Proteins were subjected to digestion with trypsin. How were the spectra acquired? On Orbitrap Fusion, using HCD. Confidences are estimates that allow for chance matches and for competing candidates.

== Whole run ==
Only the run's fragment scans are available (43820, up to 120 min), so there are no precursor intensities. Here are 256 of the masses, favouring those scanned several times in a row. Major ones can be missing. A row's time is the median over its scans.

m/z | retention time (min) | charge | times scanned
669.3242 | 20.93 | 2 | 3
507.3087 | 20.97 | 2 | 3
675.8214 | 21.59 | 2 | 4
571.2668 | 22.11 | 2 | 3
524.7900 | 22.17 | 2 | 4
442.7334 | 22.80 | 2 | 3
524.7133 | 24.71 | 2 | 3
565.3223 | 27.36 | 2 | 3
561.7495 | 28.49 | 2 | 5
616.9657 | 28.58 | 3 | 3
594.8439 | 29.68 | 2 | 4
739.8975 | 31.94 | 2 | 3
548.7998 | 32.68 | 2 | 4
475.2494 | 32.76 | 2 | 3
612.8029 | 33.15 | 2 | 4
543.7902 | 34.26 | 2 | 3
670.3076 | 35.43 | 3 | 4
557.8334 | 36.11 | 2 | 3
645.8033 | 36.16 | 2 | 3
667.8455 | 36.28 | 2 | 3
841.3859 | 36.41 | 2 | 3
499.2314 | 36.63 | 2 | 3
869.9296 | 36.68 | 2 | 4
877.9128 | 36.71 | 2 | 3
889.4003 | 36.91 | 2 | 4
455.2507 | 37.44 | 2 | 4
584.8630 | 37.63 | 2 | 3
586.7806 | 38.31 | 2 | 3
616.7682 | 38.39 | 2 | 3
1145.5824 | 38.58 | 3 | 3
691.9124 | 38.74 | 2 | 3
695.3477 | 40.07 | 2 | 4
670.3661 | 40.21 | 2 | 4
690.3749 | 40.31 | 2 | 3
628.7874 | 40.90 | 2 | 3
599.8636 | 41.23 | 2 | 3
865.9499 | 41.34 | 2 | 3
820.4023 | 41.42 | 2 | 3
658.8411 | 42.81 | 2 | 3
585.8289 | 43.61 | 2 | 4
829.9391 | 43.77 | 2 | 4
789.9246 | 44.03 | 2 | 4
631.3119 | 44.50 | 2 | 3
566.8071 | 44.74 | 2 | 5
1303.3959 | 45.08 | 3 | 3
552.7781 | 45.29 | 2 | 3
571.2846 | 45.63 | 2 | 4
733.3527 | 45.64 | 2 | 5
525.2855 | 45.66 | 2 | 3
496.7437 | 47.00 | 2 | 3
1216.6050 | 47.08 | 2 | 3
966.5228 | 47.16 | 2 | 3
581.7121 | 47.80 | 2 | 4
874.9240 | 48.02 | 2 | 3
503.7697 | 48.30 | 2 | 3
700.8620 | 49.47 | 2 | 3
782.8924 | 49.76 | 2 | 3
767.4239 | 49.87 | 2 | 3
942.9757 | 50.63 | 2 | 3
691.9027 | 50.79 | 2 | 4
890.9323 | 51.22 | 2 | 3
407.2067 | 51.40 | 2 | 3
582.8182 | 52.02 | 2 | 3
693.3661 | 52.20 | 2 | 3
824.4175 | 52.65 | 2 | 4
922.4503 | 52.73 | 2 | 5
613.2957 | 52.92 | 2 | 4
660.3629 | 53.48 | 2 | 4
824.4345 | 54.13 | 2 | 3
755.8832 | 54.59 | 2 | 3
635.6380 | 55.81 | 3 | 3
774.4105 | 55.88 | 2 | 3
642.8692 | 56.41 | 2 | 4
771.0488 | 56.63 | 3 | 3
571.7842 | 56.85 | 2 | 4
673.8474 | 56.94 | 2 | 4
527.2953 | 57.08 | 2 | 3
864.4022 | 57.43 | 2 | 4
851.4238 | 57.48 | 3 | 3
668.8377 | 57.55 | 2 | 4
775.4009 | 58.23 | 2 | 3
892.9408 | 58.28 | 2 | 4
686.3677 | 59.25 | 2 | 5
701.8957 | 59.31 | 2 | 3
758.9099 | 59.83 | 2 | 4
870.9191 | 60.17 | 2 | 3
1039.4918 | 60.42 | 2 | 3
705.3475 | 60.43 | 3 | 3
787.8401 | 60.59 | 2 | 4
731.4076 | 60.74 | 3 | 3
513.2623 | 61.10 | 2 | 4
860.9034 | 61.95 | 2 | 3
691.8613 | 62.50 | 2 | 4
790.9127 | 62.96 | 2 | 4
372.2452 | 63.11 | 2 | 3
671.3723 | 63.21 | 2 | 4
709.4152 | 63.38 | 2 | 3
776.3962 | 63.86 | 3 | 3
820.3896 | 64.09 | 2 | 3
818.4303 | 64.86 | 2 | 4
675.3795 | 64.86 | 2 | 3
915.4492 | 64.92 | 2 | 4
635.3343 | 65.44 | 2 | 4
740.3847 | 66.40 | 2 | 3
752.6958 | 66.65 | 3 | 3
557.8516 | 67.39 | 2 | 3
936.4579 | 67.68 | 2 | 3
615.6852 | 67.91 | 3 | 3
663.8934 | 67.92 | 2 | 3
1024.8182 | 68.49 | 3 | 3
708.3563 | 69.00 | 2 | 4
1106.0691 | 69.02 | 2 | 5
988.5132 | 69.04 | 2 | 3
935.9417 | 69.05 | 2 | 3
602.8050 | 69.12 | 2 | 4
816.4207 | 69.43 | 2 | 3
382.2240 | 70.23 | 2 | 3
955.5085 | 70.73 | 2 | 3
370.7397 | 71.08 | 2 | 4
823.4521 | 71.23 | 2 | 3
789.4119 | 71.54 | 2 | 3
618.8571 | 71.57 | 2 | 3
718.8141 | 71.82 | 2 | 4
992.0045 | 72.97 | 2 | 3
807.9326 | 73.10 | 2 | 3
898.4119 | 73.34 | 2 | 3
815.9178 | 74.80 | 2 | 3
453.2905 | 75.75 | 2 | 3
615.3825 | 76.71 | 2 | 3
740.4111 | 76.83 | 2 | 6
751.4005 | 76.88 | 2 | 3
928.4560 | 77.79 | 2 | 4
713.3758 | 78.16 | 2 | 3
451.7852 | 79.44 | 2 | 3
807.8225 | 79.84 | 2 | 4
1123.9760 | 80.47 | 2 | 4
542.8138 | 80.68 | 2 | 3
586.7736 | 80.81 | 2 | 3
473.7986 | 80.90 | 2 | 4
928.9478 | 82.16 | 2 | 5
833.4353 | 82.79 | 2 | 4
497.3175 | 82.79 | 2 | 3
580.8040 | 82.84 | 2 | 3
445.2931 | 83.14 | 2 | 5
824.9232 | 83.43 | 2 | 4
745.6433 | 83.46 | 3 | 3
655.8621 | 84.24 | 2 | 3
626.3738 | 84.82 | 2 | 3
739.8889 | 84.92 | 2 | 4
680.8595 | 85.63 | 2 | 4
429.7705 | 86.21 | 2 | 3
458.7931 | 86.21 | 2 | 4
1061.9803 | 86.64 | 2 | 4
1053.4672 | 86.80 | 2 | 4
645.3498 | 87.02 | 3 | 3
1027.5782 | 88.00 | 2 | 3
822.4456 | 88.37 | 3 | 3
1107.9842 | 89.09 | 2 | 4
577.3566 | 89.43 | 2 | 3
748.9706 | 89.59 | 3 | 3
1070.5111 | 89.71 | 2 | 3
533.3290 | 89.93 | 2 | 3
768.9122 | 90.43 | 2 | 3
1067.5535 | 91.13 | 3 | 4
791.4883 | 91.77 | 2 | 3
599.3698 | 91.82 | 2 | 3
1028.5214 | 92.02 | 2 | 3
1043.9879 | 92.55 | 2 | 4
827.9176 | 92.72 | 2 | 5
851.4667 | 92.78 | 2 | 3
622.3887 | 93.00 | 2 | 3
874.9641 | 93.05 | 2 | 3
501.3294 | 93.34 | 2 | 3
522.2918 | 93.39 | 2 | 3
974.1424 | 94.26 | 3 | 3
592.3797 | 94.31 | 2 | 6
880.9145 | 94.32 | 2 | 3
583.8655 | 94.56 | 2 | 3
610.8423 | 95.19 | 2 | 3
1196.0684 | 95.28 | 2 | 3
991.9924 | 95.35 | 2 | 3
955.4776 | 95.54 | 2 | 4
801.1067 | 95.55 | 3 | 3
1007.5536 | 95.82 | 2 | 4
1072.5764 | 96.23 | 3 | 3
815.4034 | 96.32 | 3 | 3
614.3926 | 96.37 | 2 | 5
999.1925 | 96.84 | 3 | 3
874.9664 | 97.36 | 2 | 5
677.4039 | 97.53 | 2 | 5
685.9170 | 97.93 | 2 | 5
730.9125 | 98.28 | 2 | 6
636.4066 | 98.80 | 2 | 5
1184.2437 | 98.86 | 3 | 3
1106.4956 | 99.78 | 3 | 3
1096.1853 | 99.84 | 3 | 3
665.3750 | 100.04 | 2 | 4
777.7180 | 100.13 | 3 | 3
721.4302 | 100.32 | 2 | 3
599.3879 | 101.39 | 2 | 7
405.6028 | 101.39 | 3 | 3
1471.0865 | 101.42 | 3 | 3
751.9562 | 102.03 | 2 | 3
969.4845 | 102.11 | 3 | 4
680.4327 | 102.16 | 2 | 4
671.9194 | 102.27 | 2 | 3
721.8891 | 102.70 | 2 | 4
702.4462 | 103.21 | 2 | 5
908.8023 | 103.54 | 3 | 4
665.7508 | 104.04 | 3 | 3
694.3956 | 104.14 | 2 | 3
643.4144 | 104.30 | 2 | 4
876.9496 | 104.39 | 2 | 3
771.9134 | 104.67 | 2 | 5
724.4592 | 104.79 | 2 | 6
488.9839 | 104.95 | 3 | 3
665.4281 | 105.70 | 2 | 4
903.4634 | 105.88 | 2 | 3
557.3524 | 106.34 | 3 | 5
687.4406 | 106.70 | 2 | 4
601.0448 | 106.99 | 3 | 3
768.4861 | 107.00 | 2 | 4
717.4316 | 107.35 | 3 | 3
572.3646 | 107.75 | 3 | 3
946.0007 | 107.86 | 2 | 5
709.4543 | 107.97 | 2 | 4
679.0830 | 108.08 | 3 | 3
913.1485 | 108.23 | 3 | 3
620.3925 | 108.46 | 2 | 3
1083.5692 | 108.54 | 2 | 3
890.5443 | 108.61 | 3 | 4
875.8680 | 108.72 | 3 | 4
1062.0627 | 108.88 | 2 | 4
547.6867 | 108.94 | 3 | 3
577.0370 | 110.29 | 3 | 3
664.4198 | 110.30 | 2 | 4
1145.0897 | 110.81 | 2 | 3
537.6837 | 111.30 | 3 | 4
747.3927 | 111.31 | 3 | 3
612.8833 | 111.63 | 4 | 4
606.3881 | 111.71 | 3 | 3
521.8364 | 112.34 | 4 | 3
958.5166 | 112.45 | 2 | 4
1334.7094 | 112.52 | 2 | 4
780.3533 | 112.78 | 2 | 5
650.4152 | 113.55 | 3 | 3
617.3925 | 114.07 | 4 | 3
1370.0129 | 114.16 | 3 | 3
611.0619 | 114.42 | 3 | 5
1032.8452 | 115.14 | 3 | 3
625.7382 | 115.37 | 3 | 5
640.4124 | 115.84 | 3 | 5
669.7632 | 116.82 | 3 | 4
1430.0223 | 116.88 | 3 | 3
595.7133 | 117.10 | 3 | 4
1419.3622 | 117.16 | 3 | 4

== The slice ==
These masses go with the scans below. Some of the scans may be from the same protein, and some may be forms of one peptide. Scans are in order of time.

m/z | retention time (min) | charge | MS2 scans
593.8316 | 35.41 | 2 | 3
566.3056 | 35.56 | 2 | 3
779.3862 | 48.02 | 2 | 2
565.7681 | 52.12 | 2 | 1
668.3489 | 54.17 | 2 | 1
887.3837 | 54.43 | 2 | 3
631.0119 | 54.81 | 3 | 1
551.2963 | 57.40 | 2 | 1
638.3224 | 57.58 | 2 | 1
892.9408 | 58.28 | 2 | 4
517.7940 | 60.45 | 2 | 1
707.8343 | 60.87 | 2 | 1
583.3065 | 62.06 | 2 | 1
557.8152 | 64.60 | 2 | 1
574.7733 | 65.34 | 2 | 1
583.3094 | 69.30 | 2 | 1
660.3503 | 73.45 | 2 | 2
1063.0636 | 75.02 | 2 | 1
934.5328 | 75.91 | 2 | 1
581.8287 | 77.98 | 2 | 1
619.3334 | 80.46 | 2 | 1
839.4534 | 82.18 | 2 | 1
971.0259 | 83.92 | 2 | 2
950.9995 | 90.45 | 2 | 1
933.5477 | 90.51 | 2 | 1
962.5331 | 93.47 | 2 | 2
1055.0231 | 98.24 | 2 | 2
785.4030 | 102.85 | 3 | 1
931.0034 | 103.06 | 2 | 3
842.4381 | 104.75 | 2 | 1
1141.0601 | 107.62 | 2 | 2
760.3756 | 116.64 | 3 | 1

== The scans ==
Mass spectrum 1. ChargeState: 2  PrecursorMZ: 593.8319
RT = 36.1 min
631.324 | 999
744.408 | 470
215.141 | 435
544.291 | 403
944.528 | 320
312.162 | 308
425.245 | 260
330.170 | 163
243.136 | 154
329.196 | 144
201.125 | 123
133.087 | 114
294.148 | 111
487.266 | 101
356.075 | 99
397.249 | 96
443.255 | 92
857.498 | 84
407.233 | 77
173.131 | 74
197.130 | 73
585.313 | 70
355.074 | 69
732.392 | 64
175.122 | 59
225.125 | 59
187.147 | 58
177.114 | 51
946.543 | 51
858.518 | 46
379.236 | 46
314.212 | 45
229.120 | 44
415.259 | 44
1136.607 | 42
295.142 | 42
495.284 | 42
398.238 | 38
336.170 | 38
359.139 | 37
Likeliest peptide: EISLLSGSAPGR (99%)
Matched peaks:
* 631.324 = y7
* 744.408 = y8
* 215.141 = a2
* 544.291 = y6
* 944.528 = y10
* 312.162 = b3-H2O
* 425.245 = b4-H2O
* 330.170 = b3
* 243.136 = b2
* 329.196 = y3
* 201.125 = IS internal
* 487.266 = y5
* 443.255 = b4
* 857.498 = y9
* 173.131 = IS-CO internal
* 585.313 = prec-NH3 2+
* 175.122 = y1
* 225.125 = b2-H2O
* 314.212 = ISL internal
* 415.259 = a4

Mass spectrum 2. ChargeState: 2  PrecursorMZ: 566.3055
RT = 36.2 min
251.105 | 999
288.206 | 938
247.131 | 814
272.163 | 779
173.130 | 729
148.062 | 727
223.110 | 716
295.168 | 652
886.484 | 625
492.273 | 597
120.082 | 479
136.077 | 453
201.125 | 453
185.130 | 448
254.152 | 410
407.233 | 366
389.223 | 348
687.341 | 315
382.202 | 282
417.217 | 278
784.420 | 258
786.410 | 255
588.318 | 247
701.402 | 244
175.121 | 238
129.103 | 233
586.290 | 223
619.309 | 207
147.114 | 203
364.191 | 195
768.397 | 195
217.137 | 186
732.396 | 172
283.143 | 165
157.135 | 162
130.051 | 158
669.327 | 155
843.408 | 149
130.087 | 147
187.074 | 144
Likeliest peptide: SIAASGAEVVVE (99%)
Matched peaks:
* 247.131 = y2
* 272.163 = b3
* 173.130 = a2
* 148.062 = y1
* 201.125 = b2
* 254.152 = b3-H2O
* 687.341 = b8
* 786.410 = b9
* 768.397 = b9-H2O
* 130.051 = y1-H2O
* 669.327 = b8-H2O

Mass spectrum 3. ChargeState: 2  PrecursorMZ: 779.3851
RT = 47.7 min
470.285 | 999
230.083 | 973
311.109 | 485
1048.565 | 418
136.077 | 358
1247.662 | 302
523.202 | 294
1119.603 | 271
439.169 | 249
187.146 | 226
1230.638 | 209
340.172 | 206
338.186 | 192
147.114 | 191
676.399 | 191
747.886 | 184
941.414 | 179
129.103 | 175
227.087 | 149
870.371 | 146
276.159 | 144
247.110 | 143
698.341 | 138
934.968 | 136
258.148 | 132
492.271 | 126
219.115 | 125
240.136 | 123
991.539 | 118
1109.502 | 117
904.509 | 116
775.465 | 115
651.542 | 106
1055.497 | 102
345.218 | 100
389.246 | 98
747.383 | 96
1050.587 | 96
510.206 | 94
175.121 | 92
Likeliest peptide: YM(ox)QAGSEVSSLLEK (99%)
Matched peaks:
* 311.109 = b2
* 1048.565 = y10
* 136.077 = Imm-Y
* 1247.662 = y12
* 1119.603 = y11
* 439.169 = b3
* 1230.638 = y12-NH3
* 147.114 = y1
* 676.399 = y6
* 129.103 = y1-H2O
* 276.159 = y2
* 247.110 = b2-CH4SO
* 258.148 = y2-H2O
* 991.539 = y9
* 904.509 = y8
* 775.465 = y7
* 389.246 = y3
* 747.383 = prec-CH4SO 2+
* 510.206 = b4

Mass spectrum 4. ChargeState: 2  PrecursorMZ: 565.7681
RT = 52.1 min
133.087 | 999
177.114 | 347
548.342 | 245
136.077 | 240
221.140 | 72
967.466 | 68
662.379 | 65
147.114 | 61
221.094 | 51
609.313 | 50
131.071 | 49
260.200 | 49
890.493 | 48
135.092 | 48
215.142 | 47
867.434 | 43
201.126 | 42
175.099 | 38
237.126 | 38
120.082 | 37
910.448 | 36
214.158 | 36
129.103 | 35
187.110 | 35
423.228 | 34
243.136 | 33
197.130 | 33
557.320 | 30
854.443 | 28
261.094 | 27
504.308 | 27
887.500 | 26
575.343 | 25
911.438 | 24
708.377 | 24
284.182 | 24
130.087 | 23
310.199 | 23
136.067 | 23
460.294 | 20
Likeliest peptide: YGSDVWFEK (99%)
Matched peaks:
* 136.077 = Imm-Y
* 967.466 = y8
* 147.114 = y1
* 221.094 = b2
* 609.313 = y4
* 120.082 = Imm-F
* 910.448 = y7
* 129.103 = y1-H2O
* 423.228 = y3
* 708.377 = y5
* 130.087 = y1-NH3

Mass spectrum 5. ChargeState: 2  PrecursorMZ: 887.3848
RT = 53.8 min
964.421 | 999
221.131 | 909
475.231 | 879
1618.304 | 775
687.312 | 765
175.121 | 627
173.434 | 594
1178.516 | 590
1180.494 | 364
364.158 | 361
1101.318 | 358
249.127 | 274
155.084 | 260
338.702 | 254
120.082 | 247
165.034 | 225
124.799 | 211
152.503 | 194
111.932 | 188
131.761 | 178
Likeliest peptide: TFDTMDVYNPDGQDR (90%)
Matched peaks:
* 964.421 = y8
* 221.131 = a2
* 475.231 = y4
* 687.312 = y6
* 175.121 = y1
* 1178.516 = y10
* 364.158 = b3
* 249.127 = b2
* 120.082 = Imm-F

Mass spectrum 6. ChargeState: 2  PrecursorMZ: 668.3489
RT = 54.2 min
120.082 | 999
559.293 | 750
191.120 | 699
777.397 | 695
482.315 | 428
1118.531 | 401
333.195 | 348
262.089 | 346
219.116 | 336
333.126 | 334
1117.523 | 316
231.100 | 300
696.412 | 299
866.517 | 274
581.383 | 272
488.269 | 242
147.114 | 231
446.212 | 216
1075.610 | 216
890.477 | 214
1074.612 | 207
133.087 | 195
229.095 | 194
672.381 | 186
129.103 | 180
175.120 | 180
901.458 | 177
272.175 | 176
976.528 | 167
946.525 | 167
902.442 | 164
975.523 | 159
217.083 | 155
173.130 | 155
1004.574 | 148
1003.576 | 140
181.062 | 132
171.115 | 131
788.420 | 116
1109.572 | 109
Likeliest peptide: NM(ox)ALLPFTQER (99%)
Matched peaks:
* 120.082 = Imm-F
* 559.293 = b5
* 777.397 = y6
* 262.089 = b2
* 333.126 = b3
* 446.212 = b4
* 1075.610 = y9 isotope
* 890.477 = y7
* 1074.612 = y9
* 175.120 = y1
* 1004.574 = y8 isotope
* 1003.576 = y8

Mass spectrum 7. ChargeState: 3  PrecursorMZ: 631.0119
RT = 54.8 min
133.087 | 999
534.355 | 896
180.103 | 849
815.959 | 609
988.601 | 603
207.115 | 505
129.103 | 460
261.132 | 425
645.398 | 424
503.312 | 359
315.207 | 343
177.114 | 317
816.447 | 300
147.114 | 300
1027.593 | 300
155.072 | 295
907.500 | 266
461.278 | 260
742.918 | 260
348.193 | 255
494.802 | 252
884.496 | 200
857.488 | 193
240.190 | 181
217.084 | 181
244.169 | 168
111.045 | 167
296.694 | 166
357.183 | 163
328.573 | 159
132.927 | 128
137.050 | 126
Likeliest peptide: LM(ox)EQQEKPFVAILGGSK (90%)
Matched peaks:
* 815.959 = y15 2+
* 988.601 = y10
* 129.103 = y1-H2O
* 261.132 = b2
* 645.398 = y7
* 147.114 = y1
* 461.278 = y5
* 742.918 = y14-NH3 2+
* 348.193 = y4
* 494.802 = y10 2+

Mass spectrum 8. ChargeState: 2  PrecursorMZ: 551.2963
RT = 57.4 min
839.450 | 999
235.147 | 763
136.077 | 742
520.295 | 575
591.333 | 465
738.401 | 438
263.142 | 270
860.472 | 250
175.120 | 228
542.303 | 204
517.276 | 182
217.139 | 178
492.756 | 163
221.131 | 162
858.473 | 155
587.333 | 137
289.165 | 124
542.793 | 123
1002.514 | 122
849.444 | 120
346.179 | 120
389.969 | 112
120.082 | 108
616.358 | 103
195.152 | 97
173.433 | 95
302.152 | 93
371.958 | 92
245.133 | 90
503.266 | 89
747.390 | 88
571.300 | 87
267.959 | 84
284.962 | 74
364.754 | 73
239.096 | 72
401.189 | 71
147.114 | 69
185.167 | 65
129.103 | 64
Likeliest peptide: VYTFAPTFR (99%)
Matched peaks:
* 839.450 = y7
* 235.147 = a2
* 136.077 = Imm-Y
* 520.295 = y4
* 591.333 = y5
* 738.401 = y6
* 263.142 = b2
* 175.120 = y1
* 492.756 = y8-H2O 2+
* 1002.514 = y8
* 346.179 = b3-H2O
* 120.082 = Imm-F
* 245.133 = b2-H2O
* 503.266 = y4-NH3

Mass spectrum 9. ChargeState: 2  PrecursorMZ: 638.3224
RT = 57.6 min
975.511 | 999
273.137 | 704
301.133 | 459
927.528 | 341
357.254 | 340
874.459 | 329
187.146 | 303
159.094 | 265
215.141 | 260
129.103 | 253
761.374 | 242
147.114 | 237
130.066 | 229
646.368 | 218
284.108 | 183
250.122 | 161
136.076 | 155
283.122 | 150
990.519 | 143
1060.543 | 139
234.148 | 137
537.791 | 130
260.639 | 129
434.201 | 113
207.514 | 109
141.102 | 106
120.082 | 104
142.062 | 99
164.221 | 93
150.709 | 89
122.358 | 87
Likeliest peptide: NWTLDDSSPLK (99%)
Matched peaks:
* 975.511 = y9
* 273.137 = a2
* 301.133 = b2
* 357.254 = y3
* 874.459 = y8
* 187.146 = TL-CO internal
* 159.094 = Imm-W
* 215.141 = TL internal
* 129.103 = y1-H2O
* 761.374 = y7
* 147.114 = y1
* 284.108 = b2-NH3
* 283.122 = b2-H2O

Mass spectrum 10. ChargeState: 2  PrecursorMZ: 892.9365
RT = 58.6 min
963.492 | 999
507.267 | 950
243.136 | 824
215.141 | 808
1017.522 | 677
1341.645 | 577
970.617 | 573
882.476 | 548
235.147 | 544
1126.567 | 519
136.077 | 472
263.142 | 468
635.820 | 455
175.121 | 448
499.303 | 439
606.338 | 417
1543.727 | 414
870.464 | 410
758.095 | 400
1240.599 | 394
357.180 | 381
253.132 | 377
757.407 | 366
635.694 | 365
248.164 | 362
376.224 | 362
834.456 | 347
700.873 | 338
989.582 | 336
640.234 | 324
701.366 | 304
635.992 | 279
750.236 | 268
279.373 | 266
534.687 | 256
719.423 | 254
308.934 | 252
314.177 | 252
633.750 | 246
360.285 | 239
Likeliest peptide: LENSTNYEDLVMQTK (99%)
Matched peaks:
* 963.492 = y8
* 507.267 = y4
* 243.136 = b2
* 215.141 = a2
* 1341.645 = y11
* 1126.567 = y9
* 136.077 = Imm-Y
* 606.338 = y5
* 1240.599 = y10
* 357.180 = b3
* 248.164 = y2
* 376.224 = y3
* 834.456 = y7
* 719.423 = y6

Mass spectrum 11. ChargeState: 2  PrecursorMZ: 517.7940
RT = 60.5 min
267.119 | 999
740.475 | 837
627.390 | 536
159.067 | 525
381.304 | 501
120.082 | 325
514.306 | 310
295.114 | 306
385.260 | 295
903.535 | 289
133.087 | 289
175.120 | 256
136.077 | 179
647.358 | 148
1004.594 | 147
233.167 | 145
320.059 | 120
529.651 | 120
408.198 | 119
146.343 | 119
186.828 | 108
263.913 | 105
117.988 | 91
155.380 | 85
Likeliest peptide: MYLIEPIR (99%)
Matched peaks:
* 267.119 = a2
* 740.475 = y6
* 627.390 = y5
* 514.306 = y4
* 295.114 = b2
* 385.260 = y3
* 903.535 = y7
* 175.120 = y1
* 136.077 = Imm-Y
* 408.198 = b3

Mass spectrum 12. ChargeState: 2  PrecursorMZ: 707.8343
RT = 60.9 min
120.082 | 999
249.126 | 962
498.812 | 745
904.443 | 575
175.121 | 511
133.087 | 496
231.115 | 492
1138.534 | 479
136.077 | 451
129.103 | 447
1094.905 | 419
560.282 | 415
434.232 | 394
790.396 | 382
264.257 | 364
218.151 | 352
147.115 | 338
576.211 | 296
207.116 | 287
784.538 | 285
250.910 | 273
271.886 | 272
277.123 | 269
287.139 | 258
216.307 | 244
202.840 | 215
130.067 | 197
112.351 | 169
Likeliest peptide: EFSFNDLQSEAK (99%)
Matched peaks:
* 120.082 = Imm-F
* 249.126 = a2
* 904.443 = y8
* 1138.534 = y10
* 129.103 = y1-H2O
* 434.232 = y4
* 790.396 = y7
* 218.151 = y2
* 147.115 = y1
* 277.123 = b2

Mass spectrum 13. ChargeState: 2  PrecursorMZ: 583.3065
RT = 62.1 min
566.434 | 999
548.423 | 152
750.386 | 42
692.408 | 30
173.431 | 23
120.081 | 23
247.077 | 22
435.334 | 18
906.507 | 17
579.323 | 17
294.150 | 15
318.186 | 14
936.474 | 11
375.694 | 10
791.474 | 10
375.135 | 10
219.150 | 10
Likeliest peptide: GAMDVITAIM(ox)K (90%)
Matched peaks:
* 692.408 = y6
* 906.507 = y8
* 579.323 = y5
* 294.150 = y2
* 791.474 = y7
* 375.135 = b4

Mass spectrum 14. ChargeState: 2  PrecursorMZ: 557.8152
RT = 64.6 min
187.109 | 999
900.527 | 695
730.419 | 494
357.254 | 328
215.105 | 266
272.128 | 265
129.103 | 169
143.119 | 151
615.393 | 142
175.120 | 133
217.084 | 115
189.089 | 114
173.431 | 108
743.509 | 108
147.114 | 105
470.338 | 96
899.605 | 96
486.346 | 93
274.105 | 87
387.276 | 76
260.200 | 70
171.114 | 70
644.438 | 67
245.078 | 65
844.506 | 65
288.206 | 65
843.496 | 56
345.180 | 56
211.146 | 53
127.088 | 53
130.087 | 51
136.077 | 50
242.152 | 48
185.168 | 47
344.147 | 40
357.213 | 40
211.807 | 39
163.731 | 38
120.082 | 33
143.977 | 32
Likeliest peptide: DVGLDEVVLR (99%)
Matched peaks:
* 187.109 = a2
* 900.527 = y8
* 730.419 = y6
* 215.105 = b2
* 272.128 = b3
* 143.119 = GL-CO internal
* 615.393 = y5
* 175.120 = y1
* 217.084 = DE-CO internal
* 486.346 = y4
* 387.276 = y3
* 171.114 = GL internal
* 245.078 = DE internal
* 288.206 = y2
* 843.496 = y7
* 344.147 = DEV internal

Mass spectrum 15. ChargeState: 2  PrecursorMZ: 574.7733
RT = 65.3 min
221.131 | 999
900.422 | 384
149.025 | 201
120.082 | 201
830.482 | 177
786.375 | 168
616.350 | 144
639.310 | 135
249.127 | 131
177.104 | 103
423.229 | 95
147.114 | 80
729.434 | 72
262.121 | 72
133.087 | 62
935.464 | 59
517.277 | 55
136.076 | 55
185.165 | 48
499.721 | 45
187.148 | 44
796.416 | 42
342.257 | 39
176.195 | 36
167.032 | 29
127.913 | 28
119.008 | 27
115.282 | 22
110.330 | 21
Likeliest peptide: TFNFSEFEK (99%)
Matched peaks:
* 221.131 = a2
* 900.422 = y7
* 120.082 = Imm-F
* 786.375 = y6
* 639.310 = y5
* 249.127 = b2
* 423.229 = y3
* 147.114 = y1
* 262.121 = FN internal

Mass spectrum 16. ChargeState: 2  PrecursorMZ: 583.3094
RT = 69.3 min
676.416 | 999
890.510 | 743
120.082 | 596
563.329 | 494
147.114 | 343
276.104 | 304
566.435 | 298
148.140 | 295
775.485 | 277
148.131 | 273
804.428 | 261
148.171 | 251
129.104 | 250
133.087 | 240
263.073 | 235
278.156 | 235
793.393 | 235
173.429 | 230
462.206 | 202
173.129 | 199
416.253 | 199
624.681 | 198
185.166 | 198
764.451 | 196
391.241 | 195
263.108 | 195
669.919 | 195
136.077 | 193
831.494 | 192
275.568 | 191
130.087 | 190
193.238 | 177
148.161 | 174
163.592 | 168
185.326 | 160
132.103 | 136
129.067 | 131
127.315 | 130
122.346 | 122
Likeliest peptide: GAM(ox)DVITAIMK (99%)
Matched peaks:
* 676.416 = y6
* 890.510 = y8
* 563.329 = y5
* 147.114 = y1
* 276.104 = b3
* 775.485 = y7
* 129.104 = y1-H2O
* 278.156 = y2
* 391.241 = y3
* 130.087 = y1-NH3
* 129.067 = b2

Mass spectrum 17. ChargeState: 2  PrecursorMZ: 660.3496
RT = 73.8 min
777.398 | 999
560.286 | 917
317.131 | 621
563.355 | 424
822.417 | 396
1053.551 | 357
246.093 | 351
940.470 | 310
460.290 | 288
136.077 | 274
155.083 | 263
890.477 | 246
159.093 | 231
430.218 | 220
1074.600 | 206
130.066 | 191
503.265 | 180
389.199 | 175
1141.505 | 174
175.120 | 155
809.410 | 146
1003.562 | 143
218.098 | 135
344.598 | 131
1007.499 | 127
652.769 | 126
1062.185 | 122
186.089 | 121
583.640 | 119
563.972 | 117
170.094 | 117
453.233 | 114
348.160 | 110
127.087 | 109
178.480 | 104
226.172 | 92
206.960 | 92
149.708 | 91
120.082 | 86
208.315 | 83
Relative to scan 6, this peptide measures about 16.00 Da lighter. The peaks in common include scan 6's y1, y6, y7, y8 and y9. Shifted by that mass: that scan's b2 to 246.093, b3 to 317.131, b4 to 430.218.
Likeliest peptide: NMALLPFTQER (99%)
Matched peaks:
* 777.398 = y6
* 317.131 = b3
* 246.093 = b2
* 890.477 = y7
* 430.218 = b4
* 1074.600 = y9
* 389.199 = y6 2+
* 175.120 = y1
* 1003.562 = y8
* 218.098 = a2
* 120.082 = Imm-F

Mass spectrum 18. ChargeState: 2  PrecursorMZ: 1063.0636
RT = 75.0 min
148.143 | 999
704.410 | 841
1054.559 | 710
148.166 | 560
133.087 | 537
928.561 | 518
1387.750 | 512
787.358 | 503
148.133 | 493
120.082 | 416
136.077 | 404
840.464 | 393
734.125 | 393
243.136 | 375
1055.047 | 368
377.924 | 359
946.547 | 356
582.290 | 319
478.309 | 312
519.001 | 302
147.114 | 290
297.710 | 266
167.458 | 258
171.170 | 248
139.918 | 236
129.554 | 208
Likeliest peptide: ELFGYQVNEVNKPEFLAK (90%)
Matched peaks:
* 704.410 = y6
* 1054.559 = prec-NH3 2+
* 1387.750 = y12
* 120.082 = Imm-F
* 136.077 = Imm-Y
* 243.136 = b2
* 946.547 = y8
* 478.309 = y4
* 147.114 = y1

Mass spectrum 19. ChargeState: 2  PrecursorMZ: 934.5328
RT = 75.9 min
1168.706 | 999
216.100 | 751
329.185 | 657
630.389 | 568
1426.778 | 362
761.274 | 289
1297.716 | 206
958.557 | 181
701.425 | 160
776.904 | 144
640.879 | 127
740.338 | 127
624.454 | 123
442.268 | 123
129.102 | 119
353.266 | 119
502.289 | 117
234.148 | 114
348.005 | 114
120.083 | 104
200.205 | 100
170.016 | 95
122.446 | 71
Likeliest peptide: SQLIEEPISGLAPVTVSK (99%)
Matched peaks:
* 1168.706 = y12
* 216.100 = b2
* 329.185 = b3
* 630.389 = y6
* 1426.778 = y14
* 958.557 = y10
* 701.425 = y7
* 442.268 = b4
* 129.102 = y1-H2O
* 234.148 = y2

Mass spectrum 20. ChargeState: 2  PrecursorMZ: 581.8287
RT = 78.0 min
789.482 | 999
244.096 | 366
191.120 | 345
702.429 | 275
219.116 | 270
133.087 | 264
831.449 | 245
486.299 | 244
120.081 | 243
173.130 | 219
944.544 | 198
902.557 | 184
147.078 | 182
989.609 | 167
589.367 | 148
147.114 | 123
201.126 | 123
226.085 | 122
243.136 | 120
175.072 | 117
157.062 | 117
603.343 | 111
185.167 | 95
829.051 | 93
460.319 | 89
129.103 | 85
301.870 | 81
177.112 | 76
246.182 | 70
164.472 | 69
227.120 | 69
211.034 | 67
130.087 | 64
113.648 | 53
Likeliest peptide: AFLEVIEDVK (99%)
Matched peaks:
* 191.120 = a2
* 219.116 = b2
* 831.449 = y7
* 120.081 = Imm-F
* 944.544 = y8
* 147.114 = y1
* 603.343 = y5
* 129.103 = y1-H2O
* 246.182 = y2
* 130.087 = y1-NH3

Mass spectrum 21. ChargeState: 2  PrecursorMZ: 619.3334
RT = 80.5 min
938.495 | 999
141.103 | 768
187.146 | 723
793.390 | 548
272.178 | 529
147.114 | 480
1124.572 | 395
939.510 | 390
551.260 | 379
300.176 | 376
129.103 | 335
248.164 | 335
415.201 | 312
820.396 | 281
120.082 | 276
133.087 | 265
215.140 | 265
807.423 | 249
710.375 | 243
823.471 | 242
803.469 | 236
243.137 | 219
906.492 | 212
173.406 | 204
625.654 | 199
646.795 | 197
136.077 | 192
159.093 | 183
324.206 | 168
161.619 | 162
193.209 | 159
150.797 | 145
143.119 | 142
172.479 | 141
Likeliest peptide: IWDIDYALTK (99%)
Matched peaks:
* 938.495 = y8
* 272.178 = a2
* 147.114 = y1
* 1124.572 = y9
* 300.176 = b2
* 129.103 = y1-H2O
* 248.164 = y2
* 415.201 = b3
* 710.375 = y6
* 823.471 = y7
* 136.077 = Imm-Y
* 159.093 = Imm-W

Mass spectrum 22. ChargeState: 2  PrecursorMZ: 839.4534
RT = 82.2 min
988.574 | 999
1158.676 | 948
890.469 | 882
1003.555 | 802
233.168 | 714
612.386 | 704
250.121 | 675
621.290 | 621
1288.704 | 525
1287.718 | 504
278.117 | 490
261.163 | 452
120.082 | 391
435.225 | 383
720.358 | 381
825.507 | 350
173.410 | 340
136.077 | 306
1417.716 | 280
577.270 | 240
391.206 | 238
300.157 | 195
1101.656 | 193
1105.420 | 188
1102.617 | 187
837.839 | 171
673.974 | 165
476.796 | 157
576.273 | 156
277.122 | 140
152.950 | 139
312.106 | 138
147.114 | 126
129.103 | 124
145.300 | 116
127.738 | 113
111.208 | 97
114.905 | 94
Likeliest peptide: IFEGEVLGLVGESGSGK (90%)
Matched peaks:
* 890.469 = y10
* 1003.555 = y11
* 233.168 = a2
* 621.290 = y7
* 261.163 = b2
* 120.082 = Imm-F
* 435.225 = y5
* 720.358 = y8
* 1102.617 = y12
* 576.273 = b5
* 147.114 = y1
* 129.103 = y1-H2O

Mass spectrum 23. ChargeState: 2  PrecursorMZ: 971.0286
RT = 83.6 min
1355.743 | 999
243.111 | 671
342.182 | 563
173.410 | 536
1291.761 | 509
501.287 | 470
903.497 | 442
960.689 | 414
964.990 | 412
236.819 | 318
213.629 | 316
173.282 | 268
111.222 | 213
Likeliest peptide: NQVAATPILEALAM(ox)PQTR at M+1 (60%)
Matched peaks:
* 1355.743 = y12
* 243.111 = b2
* 342.182 = b3
* 501.287 = y4

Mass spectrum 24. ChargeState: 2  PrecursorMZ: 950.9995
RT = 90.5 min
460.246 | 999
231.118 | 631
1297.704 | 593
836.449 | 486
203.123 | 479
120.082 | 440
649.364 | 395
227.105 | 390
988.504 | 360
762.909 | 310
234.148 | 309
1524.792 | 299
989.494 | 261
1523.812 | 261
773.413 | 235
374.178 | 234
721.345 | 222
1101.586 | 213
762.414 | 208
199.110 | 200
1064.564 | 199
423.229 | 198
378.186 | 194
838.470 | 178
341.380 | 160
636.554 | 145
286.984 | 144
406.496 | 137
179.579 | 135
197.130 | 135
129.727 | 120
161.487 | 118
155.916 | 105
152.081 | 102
Likeliest peptide: MVFPEPVISQALEPESK (99%)
Matched peaks:
* 460.246 = y4
* 231.118 = b2
* 1297.704 = y12
* 203.123 = a2
* 120.082 = Imm-F
* 649.364 = y12 2+
* 227.105 = PE internal
* 988.504 = y9
* 762.909 = y14 2+ isotope
* 234.148 = y2
* 1523.812 = y14
* 773.413 = y7
* 374.178 = FPE internal
* 1101.586 = y10
* 762.414 = y14 2+
* 199.110 = PE-CO internal
* 423.229 = PEPV internal
* 378.186 = b3
* 197.130 = PV internal

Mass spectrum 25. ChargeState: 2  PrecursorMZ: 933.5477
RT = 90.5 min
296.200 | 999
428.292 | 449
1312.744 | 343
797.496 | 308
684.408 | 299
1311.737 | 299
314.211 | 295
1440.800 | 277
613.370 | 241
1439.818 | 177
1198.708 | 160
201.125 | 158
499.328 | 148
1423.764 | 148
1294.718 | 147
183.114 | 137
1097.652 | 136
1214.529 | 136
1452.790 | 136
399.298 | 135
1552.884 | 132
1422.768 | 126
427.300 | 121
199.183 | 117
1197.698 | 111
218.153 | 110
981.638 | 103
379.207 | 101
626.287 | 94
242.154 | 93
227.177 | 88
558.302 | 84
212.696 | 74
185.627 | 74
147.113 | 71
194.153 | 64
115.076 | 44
Likeliest peptide: VTIIQNTDAILANAPLAK (99%)
Matched peaks:
* 296.200 = b3-H2O
* 428.292 = y4
* 1312.744 = y13 isotope
* 797.496 = y8
* 684.408 = y7
* 1311.737 = y13
* 314.211 = b3
* 613.370 = y6
* 1198.708 = y12 isotope
* 201.125 = b2
* 499.328 = y5
* 1423.764 = y14-NH3 isotope
* 1294.718 = y13-NH3
* 183.114 = b2-H2O
* 399.298 = a4
* 1552.884 = y15
* 1422.768 = y14-NH3
* 427.300 = b4
* 199.183 = II-CO internal
* 1197.698 = y12
* 218.153 = y2
* 242.154 = IQ internal
* 227.177 = II internal
* 147.113 = y1

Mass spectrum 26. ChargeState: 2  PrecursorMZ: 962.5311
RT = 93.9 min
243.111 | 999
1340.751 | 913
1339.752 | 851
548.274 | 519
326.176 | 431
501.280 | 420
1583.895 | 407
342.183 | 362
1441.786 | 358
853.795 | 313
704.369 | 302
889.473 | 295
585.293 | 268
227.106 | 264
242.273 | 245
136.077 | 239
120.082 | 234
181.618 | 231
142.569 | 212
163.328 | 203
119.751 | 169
Likeliest peptide: NQVAATPILEALAMPQTR (60%)
Matched peaks:
* 243.111 = b2
* 1340.751 = y12 isotope
* 1339.752 = y12
* 501.280 = y4
* 342.183 = b3
* 585.293 = b6

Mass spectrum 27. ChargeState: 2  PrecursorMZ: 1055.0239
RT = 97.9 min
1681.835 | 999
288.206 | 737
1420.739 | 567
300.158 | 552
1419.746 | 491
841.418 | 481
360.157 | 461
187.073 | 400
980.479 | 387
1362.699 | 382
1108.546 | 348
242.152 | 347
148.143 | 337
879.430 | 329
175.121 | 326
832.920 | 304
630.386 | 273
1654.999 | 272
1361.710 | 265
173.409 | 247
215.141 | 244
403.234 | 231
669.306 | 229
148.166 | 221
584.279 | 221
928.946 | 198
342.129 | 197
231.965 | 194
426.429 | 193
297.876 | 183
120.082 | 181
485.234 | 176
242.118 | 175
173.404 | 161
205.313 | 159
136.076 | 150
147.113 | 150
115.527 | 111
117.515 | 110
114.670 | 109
Likeliest peptide: DALQPFDLTQTNNTFDIR (99%)
Matched peaks:
* 1681.835 = y14
* 288.206 = y2
* 300.158 = b3
* 841.418 = y14 2+
* 360.157 = PFD internal
* 187.073 = b2
* 980.479 = y8
* 1108.546 = y9
* 242.152 = LQ internal
* 879.430 = y7
* 175.121 = y1
* 215.141 = LT internal
* 403.234 = y3
* 120.082 = Imm-F

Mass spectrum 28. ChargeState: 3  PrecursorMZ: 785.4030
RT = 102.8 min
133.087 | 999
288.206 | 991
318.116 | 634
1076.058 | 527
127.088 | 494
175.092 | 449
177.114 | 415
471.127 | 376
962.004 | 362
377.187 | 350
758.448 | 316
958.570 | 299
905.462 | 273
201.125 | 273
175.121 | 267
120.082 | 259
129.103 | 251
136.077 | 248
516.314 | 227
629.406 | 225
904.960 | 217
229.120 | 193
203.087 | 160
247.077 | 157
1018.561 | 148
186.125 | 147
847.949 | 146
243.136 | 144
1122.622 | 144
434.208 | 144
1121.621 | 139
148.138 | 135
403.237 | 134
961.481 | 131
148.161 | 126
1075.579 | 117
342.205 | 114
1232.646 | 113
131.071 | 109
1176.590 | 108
Likeliest peptide: AMDLLDEEGKEYSIELIDLR at M+2 (99%)
Matched peaks:
* 288.206 = y2
* 318.116 = b3
* 175.092 = a2
* 758.448 = y6
* 958.570 = y8
* 905.462 = y15 2+ isotope
* 201.125 = SI internal
* 175.121 = y1
* 136.077 = Imm-Y
* 516.314 = y4
* 629.406 = y5
* 904.960 = y15 2+
* 229.120 = DL internal
* 203.087 = b2
* 247.077 = MD internal
* 186.125 = GK internal
* 243.136 = IE internal
* 1122.622 = y9 isotope
* 1121.621 = y9
* 403.237 = y3
* 342.205 = DLL internal

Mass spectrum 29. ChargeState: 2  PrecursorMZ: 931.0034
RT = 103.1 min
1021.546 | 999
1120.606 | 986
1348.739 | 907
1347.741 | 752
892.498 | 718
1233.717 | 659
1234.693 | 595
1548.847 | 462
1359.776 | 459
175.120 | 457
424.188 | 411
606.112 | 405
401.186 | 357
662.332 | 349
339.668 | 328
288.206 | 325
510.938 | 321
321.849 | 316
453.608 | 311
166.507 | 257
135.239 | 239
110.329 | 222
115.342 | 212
Likeliest peptide: NAQSLNLVEFSQEIIR (90%)
Matched peaks:
* 1021.546 = y8
* 1120.606 = y9
* 1348.739 = y11 isotope
* 1347.741 = y11
* 892.498 = y7
* 1233.717 = y10
* 175.120 = y1
* 401.186 = b4
* 288.206 = y2

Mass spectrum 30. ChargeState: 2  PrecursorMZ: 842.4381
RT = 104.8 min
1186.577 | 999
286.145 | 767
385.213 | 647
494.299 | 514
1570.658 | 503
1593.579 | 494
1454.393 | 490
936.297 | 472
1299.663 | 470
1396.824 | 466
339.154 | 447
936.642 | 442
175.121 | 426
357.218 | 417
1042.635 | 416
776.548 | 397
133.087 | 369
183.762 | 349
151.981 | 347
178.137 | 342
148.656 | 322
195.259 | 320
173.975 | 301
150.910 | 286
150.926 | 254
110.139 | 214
Likeliest peptide: IGDVLAEVDYDFLSK (90%)
Matched peaks:
* 1186.577 = y10
* 286.145 = b3
* 385.213 = b4
* 494.299 = y4
* 1299.663 = y11
* 357.218 = a4

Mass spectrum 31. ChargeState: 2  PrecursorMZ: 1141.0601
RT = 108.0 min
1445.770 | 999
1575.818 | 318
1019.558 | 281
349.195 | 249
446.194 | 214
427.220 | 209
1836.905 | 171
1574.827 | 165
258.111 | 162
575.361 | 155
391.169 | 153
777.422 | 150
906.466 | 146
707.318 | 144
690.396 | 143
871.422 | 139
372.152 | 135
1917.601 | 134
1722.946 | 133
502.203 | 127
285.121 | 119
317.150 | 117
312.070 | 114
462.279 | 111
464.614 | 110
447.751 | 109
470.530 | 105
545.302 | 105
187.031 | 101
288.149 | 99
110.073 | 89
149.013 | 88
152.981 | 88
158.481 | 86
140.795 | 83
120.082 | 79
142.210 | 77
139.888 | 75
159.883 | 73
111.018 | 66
Likeliest peptide: STQENFEPTEVIESDLLAMK (99%)
Matched peaks:
* 1445.770 = y13
* 1019.558 = y9
* 349.195 = y3
* 446.194 = b4
* 1574.827 = y14
* 258.111 = QE internal
* 575.361 = y5
* 391.169 = ENF internal
* 777.422 = y7
* 906.466 = y8
* 707.318 = b6
* 690.396 = y6
* 317.150 = b3
* 462.279 = y4
* 120.082 = Imm-F

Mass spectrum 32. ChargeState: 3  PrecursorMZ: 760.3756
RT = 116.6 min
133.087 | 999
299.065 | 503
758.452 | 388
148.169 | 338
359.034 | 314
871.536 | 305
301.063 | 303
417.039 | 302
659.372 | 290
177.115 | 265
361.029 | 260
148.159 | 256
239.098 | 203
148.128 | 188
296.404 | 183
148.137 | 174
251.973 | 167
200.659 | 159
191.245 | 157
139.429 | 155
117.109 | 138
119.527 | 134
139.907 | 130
Likeliest peptide: VDMLEGEDEM(ox)IELVELEIR at M+1 (35%); VDM(ox)LEGEDEMIELVELEIR at M+1 (25%)
These differ only in where the modification sits.
Matched peaks for the first candidate:
* 758.452 = y6
* 871.536 = y7
* 659.372 = y5

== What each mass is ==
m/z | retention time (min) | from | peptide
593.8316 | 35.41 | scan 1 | EISLLSGSAPGR
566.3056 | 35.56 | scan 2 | SIAASGAEVVVE
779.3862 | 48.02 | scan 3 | YM(ox)QAGSEVSSLLEK
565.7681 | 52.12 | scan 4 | YGSDVWFEK
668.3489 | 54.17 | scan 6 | NM(ox)ALLPFTQER
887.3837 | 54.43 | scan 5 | TFDTMDVYNPDGQDR
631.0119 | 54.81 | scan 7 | LM(ox)EQQEKPFVAILGGSK
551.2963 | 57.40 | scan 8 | VYTFAPTFR
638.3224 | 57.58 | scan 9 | NWTLDDSSPLK
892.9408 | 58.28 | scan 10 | LENSTNYEDLVMQTK
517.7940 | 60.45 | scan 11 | MYLIEPIR
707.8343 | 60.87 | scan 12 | EFSFNDLQSEAK
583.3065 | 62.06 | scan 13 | GAMDVITAIM(ox)K
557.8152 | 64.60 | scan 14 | DVGLDEVVLR
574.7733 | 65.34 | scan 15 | TFNFSEFEK
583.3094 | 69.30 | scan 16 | GAM(ox)DVITAIMK
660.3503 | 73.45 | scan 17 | NMALLPFTQER
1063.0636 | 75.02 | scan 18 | ELFGYQVNEVNKPEFLAK
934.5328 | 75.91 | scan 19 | SQLIEEPISGLAPVTVSK
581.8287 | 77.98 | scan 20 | AFLEVIEDVK
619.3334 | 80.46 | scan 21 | IWDIDYALTK
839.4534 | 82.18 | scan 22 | IFEGEVLGLVGESGSGK
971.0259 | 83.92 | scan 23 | NQVAATPILEALAM(ox)PQTR at M+1 (uncertain)
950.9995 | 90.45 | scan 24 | MVFPEPVISQALEPESK
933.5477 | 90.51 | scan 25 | VTIIQNTDAILANAPLAK
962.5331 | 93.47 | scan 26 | NQVAATPILEALAMPQTR (uncertain)
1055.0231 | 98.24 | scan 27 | DALQPFDLTQTNNTFDIR
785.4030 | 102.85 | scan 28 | AMDLLDEEGKEYSIELIDLR at M+2
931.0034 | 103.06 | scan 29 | NAQSLNLVEFSQEIIR
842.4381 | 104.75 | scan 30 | IGDVLAEVDYDFLSK
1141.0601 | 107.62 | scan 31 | STQENFEPTEVIESDLLAMK
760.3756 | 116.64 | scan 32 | VDMLEGEDEM(ox)IELVELEIR at M+1 (only a guess)